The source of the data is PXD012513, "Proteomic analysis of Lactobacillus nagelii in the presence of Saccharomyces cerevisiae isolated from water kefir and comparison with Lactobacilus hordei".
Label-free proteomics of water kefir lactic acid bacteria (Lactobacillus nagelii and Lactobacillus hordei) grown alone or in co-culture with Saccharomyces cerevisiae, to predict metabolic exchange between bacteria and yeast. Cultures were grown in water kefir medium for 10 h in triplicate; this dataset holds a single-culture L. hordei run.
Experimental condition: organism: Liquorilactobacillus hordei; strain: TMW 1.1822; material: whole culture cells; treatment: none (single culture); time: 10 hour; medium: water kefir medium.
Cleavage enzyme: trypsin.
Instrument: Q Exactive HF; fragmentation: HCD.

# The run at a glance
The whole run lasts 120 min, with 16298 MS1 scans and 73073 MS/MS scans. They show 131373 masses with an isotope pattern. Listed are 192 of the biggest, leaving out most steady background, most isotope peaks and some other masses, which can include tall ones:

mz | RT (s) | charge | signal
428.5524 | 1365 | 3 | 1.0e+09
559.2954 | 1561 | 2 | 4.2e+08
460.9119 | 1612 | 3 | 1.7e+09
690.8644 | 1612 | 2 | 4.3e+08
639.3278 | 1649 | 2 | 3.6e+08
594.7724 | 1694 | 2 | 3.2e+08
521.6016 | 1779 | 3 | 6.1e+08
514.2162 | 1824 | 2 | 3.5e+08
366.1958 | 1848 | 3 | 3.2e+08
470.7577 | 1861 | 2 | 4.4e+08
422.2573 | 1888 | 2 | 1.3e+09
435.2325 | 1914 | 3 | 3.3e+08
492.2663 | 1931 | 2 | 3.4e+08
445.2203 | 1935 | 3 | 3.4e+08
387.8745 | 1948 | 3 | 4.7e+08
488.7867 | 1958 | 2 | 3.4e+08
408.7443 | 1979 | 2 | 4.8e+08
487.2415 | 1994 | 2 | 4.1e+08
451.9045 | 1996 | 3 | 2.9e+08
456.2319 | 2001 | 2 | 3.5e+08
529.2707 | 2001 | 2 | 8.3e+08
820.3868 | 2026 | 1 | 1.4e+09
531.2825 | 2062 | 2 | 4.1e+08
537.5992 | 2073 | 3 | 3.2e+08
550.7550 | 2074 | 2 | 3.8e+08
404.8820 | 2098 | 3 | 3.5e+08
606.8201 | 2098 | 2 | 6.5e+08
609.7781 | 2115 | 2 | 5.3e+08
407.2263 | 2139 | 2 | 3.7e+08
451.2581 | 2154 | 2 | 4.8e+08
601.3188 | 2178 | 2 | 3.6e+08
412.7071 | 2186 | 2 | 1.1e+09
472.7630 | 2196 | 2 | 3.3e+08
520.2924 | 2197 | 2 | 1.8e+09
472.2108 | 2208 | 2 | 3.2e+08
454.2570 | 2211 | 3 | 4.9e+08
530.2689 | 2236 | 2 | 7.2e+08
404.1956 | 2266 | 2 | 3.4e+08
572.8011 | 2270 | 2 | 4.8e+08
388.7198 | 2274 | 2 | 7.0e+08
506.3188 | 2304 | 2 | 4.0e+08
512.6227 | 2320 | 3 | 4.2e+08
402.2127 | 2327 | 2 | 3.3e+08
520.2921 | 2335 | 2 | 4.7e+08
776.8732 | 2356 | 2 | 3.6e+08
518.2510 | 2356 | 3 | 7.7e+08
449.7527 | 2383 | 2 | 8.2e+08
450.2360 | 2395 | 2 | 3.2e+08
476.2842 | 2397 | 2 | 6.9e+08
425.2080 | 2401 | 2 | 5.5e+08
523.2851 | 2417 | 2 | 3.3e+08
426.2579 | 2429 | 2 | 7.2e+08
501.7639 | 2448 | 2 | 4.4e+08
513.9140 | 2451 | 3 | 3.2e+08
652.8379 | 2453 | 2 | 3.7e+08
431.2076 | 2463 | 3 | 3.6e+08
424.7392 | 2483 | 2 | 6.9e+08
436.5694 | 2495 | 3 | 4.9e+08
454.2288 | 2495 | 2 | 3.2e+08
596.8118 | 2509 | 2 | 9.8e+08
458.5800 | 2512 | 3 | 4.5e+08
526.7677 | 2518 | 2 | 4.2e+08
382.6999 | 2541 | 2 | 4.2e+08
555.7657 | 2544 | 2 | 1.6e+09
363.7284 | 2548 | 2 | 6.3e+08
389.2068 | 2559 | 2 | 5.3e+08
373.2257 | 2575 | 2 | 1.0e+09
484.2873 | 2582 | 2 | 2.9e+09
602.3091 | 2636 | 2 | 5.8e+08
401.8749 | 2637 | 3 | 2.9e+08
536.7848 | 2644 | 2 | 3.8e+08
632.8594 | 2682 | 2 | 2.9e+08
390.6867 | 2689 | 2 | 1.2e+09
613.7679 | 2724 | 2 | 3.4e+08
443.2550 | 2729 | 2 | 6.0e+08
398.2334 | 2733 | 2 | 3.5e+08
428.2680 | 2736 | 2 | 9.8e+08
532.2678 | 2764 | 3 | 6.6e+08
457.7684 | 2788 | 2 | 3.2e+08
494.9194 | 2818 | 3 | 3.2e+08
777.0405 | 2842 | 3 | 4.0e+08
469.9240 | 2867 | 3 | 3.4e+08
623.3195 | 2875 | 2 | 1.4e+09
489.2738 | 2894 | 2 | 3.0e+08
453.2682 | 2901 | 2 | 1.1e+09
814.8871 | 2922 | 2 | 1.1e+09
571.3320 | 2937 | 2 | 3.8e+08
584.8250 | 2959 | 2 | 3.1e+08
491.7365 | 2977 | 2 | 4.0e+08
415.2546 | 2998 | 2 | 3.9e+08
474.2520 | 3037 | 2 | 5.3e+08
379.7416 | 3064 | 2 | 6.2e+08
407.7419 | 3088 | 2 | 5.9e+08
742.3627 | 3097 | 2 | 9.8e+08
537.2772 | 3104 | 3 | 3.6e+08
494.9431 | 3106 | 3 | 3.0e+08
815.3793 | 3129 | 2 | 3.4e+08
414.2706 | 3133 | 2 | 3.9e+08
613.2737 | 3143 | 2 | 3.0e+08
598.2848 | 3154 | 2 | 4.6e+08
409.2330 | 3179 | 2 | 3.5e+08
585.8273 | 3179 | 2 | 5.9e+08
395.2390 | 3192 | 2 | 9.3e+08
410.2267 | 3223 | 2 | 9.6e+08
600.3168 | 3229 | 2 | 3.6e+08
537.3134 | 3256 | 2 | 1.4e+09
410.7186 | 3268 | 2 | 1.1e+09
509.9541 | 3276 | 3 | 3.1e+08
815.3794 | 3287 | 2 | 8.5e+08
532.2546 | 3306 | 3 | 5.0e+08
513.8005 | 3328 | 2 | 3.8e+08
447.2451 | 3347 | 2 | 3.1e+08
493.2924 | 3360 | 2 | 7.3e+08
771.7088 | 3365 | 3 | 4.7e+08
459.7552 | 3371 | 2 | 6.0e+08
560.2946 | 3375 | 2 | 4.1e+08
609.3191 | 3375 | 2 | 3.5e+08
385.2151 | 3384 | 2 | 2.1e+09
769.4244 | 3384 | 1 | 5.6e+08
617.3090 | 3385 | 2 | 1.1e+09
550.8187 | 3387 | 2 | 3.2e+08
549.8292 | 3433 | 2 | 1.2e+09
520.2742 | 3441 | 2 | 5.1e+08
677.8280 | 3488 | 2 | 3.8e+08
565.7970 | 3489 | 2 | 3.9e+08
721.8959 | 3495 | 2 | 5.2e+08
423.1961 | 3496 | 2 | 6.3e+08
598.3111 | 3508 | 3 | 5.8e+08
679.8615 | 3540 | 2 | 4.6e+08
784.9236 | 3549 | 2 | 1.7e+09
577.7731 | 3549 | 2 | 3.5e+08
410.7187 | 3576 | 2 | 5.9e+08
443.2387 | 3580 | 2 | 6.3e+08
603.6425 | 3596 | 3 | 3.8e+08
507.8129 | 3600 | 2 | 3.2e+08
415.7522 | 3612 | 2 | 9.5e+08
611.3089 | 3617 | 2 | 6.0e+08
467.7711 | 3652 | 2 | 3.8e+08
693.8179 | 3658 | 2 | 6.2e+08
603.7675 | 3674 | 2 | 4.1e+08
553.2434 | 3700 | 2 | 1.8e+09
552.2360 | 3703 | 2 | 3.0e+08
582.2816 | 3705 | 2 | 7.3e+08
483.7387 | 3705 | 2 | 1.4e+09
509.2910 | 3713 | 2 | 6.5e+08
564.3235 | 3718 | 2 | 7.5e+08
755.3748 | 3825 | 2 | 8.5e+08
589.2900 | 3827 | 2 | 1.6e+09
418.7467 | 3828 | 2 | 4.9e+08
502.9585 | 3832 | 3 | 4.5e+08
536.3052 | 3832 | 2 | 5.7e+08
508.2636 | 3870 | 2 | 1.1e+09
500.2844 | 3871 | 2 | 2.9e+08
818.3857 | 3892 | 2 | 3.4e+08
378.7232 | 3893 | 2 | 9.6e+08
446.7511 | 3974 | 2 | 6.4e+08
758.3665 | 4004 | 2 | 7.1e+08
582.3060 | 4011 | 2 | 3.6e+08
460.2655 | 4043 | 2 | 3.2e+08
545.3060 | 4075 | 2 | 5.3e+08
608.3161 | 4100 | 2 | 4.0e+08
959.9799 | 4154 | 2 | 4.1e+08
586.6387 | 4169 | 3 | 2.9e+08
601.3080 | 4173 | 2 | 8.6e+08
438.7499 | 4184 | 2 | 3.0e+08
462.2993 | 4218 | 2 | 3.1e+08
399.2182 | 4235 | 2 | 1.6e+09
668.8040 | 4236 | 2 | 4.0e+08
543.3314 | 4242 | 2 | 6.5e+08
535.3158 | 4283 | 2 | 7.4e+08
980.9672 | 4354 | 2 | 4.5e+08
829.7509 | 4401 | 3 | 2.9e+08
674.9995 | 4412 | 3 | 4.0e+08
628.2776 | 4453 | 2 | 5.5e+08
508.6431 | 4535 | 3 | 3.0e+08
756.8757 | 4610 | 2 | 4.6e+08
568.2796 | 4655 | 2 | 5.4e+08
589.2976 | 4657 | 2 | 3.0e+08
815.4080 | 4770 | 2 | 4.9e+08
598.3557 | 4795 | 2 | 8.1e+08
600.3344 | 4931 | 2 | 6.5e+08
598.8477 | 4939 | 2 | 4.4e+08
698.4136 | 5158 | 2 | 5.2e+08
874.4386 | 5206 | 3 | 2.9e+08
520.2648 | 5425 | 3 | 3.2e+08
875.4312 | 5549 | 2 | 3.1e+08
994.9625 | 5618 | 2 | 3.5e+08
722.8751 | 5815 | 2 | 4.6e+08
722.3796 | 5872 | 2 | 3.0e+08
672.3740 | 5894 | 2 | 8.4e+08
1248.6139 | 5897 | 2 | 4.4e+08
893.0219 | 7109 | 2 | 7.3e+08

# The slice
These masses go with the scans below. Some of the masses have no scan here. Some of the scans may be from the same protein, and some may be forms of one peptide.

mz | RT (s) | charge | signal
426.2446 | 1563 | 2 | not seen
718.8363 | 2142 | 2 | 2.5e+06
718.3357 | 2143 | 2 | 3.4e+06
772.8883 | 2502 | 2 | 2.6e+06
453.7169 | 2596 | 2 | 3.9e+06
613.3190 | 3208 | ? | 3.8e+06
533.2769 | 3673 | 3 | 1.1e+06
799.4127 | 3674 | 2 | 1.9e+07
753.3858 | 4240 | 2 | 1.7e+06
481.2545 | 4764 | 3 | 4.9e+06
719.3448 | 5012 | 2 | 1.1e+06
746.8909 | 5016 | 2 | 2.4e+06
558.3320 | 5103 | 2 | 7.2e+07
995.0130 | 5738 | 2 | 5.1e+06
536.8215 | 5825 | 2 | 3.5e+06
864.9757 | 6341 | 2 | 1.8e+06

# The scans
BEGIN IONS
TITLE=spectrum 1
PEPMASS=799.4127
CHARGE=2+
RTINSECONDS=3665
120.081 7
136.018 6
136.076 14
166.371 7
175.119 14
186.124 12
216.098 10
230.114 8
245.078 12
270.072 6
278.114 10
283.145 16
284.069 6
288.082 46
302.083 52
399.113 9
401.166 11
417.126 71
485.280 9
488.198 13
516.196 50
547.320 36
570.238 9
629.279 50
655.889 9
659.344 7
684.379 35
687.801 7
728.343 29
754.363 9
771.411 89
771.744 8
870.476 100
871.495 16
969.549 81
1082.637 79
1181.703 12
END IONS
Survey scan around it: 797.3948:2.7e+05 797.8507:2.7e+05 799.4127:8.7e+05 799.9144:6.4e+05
Assigned peaks:
- 870.476: y8
- 771.411: y7
- 969.549: y9
- 1082.637: y10
- 417.126: b4
- 629.279: b6
- 516.196: b5
- 288.082: b3
- 547.320: y5
- 684.379: y6
- 728.343: b7
- 175.119: y1
- 488.198: a5
- 245.078: int DE
- 1181.703: y11
- 401.166: int GDEV
- 485.280: y9(2+)
- 399.113: b4-H2O
- 270.072: b3-H2O
Sequence: DGDEVLVVSHGTTIR (99%)
From: Histidine phosphatase family protein (BSQ49_01085, A0A3Q8CC22, Liquorilactobacillus hordei)

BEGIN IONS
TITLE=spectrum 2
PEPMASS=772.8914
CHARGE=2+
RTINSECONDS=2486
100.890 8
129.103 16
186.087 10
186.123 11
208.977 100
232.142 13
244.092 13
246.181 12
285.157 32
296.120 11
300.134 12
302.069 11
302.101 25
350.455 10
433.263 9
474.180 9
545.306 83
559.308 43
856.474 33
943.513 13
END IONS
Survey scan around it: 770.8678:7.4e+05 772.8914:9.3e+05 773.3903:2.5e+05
Assigned peaks:
- 559.308: y5
- 856.474: y8
- 129.103: y1-H2O
- 244.092: b2
- 943.513: y9
- 246.181: y2
- 474.180: b4
Sequence: NEETKSPSIPSEVK (90%)
From: Argininosuccinate synthase (argG, A0A3S6QMH3, Liquorilactobacillus hordei)

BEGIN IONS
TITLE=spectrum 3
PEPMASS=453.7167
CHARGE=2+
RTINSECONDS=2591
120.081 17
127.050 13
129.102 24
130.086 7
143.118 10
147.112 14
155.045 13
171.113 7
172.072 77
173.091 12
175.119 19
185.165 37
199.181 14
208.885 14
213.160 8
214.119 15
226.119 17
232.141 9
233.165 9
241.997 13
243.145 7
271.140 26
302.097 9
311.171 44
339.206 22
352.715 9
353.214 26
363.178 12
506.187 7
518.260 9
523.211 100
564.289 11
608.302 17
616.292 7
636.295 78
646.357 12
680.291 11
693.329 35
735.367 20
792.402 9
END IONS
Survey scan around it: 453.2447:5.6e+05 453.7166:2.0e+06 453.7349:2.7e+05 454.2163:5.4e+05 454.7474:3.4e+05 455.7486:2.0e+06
Assigned peaks:
- 523.211: y4
- 636.295: y5
- 172.072: b2
- 185.165: int VI-CO
- 271.140: b3
- 735.367: y6
- 175.119: y1
- 214.119: int NV
- 155.045: b2-NH3
- 363.178: y3
- 232.141: y2
- 213.160: int VI
- 243.145: a3
- 506.187: y4-NH3
Sequence: GNVIC[Carbamidomethyl]MGR (99%)
From: Argininosuccinate synthase (argG, A0A3S6QMH3, Liquorilactobacillus hordei)

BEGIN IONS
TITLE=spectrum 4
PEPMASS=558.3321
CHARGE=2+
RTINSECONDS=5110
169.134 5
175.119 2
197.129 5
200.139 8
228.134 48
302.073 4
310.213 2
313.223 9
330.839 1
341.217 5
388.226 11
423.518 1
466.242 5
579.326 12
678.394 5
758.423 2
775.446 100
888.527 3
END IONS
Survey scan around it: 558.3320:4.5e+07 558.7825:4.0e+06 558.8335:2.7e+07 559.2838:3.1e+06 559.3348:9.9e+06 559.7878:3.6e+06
Assigned peaks:
- 775.446: y7
- 228.134: b2
- 388.226: y7(2+)
- 313.223: a3
- 200.139: a2
- 341.217: b3
- 888.527: y8
- 758.423: y7-NH3
Sequence: NILAKQGIMK (45%); or something unlisted (55%)
From: Small ribosomal subunit protein bS16 (rpsP, A0A3Q8CFF6, Liquorilactobacillus nagelii), if the peptide is right

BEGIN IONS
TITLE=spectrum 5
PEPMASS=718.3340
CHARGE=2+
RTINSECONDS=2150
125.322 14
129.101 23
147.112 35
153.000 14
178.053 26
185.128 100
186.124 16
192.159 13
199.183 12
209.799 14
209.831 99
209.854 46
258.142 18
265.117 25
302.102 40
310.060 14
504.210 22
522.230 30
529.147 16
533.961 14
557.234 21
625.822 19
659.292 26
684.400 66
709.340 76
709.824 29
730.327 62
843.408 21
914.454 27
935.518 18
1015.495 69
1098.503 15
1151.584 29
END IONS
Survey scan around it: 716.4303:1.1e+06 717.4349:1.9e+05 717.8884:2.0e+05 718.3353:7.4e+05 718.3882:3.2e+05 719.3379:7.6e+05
Assigned peaks:
- 185.128: int AI
- 1015.495: y10
- 730.327: y7
- 147.112: y1
- 522.230: y5
- 709.824: parent-NH3(2+)
- 659.292: y6
- 265.117: a2
- 129.101: y1-H2O
- 504.210: b5-H2O
- 557.234: b11-H2O(2+)
- 843.408: y8
- 186.124: y2-H2O
Sequence: EYGATAIAHGC[Carbamidomethyl]TGK (90%)
From: Argininosuccinate synthase (argG, A0A3S6QMH3, Liquorilactobacillus hordei)

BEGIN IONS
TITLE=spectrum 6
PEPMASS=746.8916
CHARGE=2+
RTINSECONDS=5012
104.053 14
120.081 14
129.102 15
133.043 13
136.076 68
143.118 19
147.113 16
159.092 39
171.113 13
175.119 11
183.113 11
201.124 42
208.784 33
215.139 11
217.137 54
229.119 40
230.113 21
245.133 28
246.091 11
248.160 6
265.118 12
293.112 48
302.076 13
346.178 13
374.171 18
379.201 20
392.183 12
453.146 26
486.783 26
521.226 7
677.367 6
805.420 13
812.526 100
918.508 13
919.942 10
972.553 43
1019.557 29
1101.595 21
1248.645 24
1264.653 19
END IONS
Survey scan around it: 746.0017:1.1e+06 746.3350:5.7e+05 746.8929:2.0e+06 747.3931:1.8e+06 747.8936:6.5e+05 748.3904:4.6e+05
Assigned peaks:
- 812.526: y8
- 136.076: Imm-Y
- 293.112: int YE
- 972.553: y9
- 201.124: a2
- 229.119: b2
- 453.146: int YEC[Carbamidomethyl]
- 486.783: y9(2+)
- 1101.595: y10
- 1264.653: y11
- 374.171: b3-H2O
- 147.113: y1
- 129.102: y1-H2O
- 133.043: Imm-C(cam)
- 392.183: b3
- 265.118: int YE-CO
- 521.226: b4
Sequence: EVYEC[Carbamidomethyl]PAATVLLK (90%)
From: Argininosuccinate synthase (argG, A0A3S6QMH3, Liquorilactobacillus hordei)

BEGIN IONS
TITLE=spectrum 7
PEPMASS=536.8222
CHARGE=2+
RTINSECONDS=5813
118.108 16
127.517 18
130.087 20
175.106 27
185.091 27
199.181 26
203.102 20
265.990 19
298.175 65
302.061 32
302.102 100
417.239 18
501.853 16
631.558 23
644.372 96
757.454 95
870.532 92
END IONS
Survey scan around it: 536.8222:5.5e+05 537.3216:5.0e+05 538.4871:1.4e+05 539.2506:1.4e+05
Assigned peaks:
- 644.372: y5
- 757.454: y6
- 870.532: y7
- 298.175: b3-H2O
- 185.091: b2-H2O
- 175.106: a2
- 203.102: b2
- 417.239: y3
Sequence: TTLINLLER (99%)
From: Multidrug ABC transporter ATP-binding protein (BSQ49_09355, A0A3Q8CZ17, Liquorilactobacillus hordei)

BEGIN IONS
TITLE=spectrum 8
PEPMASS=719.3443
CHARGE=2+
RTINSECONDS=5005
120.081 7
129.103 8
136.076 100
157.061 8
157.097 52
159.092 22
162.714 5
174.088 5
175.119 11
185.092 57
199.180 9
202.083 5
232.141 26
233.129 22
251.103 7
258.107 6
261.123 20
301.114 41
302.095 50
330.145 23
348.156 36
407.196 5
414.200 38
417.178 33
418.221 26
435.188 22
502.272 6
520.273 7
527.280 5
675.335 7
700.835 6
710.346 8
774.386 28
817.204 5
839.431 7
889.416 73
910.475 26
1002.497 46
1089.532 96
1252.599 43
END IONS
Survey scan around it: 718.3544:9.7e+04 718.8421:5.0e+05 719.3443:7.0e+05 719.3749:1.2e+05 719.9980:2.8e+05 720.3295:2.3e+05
Assigned peaks:
- 136.076: Imm-Y
- 1089.532: y9
- 889.416: y7
- 185.092: b2
- 157.097: a2
- 1002.497: y8
- 1252.599: y10
- 348.156: b3
- 417.178: b4-H2O
- 774.386: y6
- 232.141: y2
- 418.221: y3
- 330.145: b3-H2O
- 159.092: Imm-W
- 435.188: b4
- 233.129: int PY-CO
- 261.123: int PY
- 175.119: y1
- 675.335: y11(2+)
- 251.103: int YS
- 407.196: a4
Sequence: SPYSIDENLWGR isolated at M+1 (99%)
From: Argininosuccinate synthase (argG, A0A3S6QMH3, Liquorilactobacillus hordei)

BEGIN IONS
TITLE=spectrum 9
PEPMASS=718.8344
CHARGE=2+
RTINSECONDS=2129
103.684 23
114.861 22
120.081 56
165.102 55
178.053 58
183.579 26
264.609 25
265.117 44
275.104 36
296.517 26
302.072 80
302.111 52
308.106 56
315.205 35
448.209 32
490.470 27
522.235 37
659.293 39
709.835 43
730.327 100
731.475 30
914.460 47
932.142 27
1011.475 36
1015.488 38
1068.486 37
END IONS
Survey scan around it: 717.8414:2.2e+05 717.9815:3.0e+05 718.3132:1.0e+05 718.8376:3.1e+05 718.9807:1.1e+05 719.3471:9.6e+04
Assigned peaks:
- 730.327: y7
- 914.460: y9
- 265.117: a2
- 709.835: parent-NH3(2+)
- 659.293: y6
- 1015.488: y10
- 522.235: y5
- 275.104: b2-H2O
Sequence: EYGATAIAHGC[Carbamidomethyl]TGK isolated at M+1 (90%)
From: Argininosuccinate synthase (argG, A0A3S6QMH3, Liquorilactobacillus hordei)

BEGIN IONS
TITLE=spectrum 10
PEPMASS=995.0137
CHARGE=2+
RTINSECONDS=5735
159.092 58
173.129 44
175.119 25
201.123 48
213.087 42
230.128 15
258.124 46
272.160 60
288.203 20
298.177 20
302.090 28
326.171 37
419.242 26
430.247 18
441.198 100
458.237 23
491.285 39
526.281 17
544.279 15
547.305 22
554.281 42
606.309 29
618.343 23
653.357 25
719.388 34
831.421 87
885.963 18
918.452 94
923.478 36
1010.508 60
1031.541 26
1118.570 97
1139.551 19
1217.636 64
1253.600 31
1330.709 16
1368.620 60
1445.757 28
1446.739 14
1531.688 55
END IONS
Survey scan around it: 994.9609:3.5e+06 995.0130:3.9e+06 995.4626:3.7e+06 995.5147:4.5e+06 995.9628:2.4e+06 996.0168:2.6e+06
Assigned peaks:
- 441.198: int PDID
- 1118.570: y11
- 918.452: y9
- 831.421: y8
- 1217.636: y12
- 554.281: int PDIDI
- 491.285: y5
- 326.171: int PDI
- 606.309: y6
- 1445.757: y14
- 1031.541: y10
- 298.177: int LSP
- 885.963: y17(2+)
- 1330.709: y13
- 544.279: b5
Sequence: FAPDIDIVSLSPQN[Deamidated]GSVTK (99%)
From: Histidine phosphatase family protein (BSQ49_01085, A0A3Q8CC22, Liquorilactobacillus hordei)

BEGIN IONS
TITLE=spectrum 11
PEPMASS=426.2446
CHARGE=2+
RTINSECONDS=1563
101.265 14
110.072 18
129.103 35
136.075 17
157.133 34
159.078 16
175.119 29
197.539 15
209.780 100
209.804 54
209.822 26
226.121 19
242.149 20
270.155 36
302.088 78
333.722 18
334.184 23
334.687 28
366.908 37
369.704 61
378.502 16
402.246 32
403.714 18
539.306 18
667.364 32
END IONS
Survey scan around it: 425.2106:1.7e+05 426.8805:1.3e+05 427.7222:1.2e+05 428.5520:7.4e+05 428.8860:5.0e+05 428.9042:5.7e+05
Assigned peaks:
- 369.704: y8(2+)
- 270.155: y5(2+)
- 157.133: a2
- 667.364: y7
- 402.246: y4
- 175.119: y1
- 334.184: y7(2+)
- 242.149: b3
- 539.306: y5
- 110.072: Imm-H
Sequence: LAGAHGIGR (90%)
From: Argininosuccinate synthase (argG, A0A3S6QMH3, Liquorilactobacillus hordei)

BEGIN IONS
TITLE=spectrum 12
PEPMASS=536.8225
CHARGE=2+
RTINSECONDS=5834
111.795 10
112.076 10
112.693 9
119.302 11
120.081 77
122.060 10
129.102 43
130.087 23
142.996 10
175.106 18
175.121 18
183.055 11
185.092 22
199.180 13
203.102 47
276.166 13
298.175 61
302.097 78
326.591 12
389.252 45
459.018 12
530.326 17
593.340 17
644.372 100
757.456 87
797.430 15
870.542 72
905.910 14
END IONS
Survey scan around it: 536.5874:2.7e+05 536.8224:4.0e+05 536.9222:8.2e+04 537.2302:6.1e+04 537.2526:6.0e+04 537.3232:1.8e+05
Same precursor as scan 7 and at about the same time. Recurring here: that scan's b2, y5, y6 and y7.
Assigned peaks:
- 644.372: y5
- 757.456: y6
- 870.542: y7
- 298.175: b3-H2O
- 203.102: b2
- 185.092: b2-H2O
- 175.121: y1
- 175.106: a2
- 530.326: y4
Sequence: TTLINLLER (99%)
From: Multidrug ABC transporter ATP-binding protein (BSQ49_09355, A0A3Q8CZ17, Liquorilactobacillus hordei)

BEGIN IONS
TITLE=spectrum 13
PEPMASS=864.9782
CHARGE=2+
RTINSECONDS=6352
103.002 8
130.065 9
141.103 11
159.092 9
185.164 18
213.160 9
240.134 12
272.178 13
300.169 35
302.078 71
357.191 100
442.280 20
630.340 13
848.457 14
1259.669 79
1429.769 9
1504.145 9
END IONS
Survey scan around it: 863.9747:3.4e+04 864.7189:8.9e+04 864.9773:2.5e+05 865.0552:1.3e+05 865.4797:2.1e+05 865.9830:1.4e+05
Assigned peaks:
- 357.191: b3
- 1259.669: y11
- 300.169: b2
- 848.457: y7
- 630.340: y11(2+)
- 272.178: a2
- 1429.769: y13
- 159.092: Imm-W
Sequence: LWGLPSQVFAQVQQK (85%); or something unlisted (15%)
From: Argininosuccinate synthase (argG, A0A3S6QMH3, Liquorilactobacillus hordei)

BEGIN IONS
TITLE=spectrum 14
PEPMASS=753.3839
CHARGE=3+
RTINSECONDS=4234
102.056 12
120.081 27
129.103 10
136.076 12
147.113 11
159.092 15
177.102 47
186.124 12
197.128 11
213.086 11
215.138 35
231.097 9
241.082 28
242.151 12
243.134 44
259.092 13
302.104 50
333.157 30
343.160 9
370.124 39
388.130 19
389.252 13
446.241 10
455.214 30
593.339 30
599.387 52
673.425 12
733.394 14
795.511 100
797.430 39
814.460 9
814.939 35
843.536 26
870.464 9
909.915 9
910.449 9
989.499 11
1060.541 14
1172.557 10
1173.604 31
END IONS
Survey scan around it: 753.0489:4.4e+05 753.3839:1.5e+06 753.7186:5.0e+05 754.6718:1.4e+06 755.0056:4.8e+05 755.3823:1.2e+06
Assigned peaks:
- 795.511: y7
- 599.387: y5
- 370.124: b3-H2O
- 814.939: y14(2+)
- 241.082: b2-H2O
- 388.130: b3
- 733.394: y13(2+)
- 259.092: b2
- 389.252: y3
- 136.076: Imm-Y
- 102.056: a1
- 147.113: y1
- 129.103: y1-H2O
- 870.464: y15-NH3(2+)
- 231.097: a2
Sequence: EEEIQYAEENNIPVPINKK isolated at M+1 (90%)
From: Argininosuccinate synthase (argG, A0A3S6QMH3, Liquorilactobacillus hordei)

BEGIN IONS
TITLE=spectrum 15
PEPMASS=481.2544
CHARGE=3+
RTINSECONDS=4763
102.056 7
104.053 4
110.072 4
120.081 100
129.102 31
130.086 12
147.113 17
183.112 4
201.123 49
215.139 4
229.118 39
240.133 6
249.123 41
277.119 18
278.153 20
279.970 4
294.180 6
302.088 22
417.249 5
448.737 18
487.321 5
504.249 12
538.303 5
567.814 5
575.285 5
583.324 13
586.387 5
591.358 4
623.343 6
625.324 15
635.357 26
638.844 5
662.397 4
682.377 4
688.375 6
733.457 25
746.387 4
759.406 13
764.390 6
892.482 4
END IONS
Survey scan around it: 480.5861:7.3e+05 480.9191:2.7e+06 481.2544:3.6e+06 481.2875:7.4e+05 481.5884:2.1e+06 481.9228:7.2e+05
Assigned peaks:
- 120.081: Imm-F
- 201.123: int EV-CO
- 249.123: a2
- 229.118: int EV
- 129.102: y1-H2O
- 278.153: y2
- 277.119: b2
- 448.737: y8(2+)
- 147.113: y1
- 583.324: y11(2+)
- 759.406: y7
- 504.249: y4
- 130.086: y1-NH3
- 102.056: Imm-E
- 688.375: y6
- 638.844: y12-H2O(2+)
- 575.285: y5
- 110.072: Imm-H
- 104.053: Imm-M
Sequence: FEVGIHALAPEMK (99%)
From: Argininosuccinate synthase (argG, A0A3S6QMH3, Liquorilactobacillus hordei)

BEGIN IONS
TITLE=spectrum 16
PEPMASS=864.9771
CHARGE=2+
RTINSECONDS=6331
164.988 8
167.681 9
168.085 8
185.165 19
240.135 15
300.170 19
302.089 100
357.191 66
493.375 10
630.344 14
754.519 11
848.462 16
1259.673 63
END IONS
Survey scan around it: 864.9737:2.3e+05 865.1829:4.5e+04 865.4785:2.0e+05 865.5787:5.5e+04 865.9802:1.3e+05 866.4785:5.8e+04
Same precursor as scan 13 and at about the same time. Shared peaks include scan 13's b2, b3, y7, y11 and y11(2+).
Assigned peaks:
- 357.191: b3
- 1259.673: y11
- 300.170: b2
- 848.462: y7
- 630.344: y11(2+)
Sequence: LWGLPSQVFAQVQQK (90%)
From: Argininosuccinate synthase (argG, A0A3S6QMH3, Liquorilactobacillus hordei)

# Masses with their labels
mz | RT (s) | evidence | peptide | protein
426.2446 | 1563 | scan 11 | LAGAHGIGR | argG
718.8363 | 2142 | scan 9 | EYGATAIAHGC[Carbamidomethyl]TGK isolated at M+1 | argG
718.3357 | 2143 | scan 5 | EYGATAIAHGC[Carbamidomethyl]TGK | argG
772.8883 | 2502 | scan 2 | NEETKSPSIPSEVK | argG
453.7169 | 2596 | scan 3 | GNVIC[Carbamidomethyl]MGR | argG
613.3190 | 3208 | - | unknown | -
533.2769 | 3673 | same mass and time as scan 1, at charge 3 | DGDEVLVVSHGTTIR | Histidine phosphatase family protein (A0A3Q8CC22)
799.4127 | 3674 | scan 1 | DGDEVLVVSHGTTIR | Histidine phosphatase family protein (A0A3Q8CC22)
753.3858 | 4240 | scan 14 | EEEIQYAEENNIPVPINKK isolated at M+1 | argG
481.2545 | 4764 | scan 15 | FEVGIHALAPEMK | argG
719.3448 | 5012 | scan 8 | SPYSIDENLWGR isolated at M+1 | argG
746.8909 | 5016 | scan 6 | EVYEC[Carbamidomethyl]PAATVLLK | argG
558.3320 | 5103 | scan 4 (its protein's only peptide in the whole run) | NILAKQGIMK (only a guess) | rpsP, if the peptide is right (rests on one peptide)
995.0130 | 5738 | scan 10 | FAPDIDIVSLSPQN[Deamidated]GSVTK | Histidine phosphatase family protein (A0A3Q8CC22)
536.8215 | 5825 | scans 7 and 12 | TTLINLLER | Multidrug ABC transporter ATP-binding protein (A0A3Q8CZ17)
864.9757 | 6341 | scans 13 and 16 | LWGLPSQVFAQVQQK | argG

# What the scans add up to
- Scans 1 and 10: 2 peptides of Histidine phosphatase family protein (BSQ49_01085, A0A3Q8CC22, Liquorilactobacillus hordei). These scans cover residues 163-177 and 183-201 of its 223 residues.
- Scans 2, 3, 5, 6, 8, 9, 11, 13, 14, 15 and 16: 9 peptides of Argininosuccinate synthase (argG, A0A3S6QMH3, Liquorilactobacillus hordei). These scans cover residues 107-120, 127-139, 152-182, 246-254, 269-281, 345-352 and 383-411 of its 411 residues.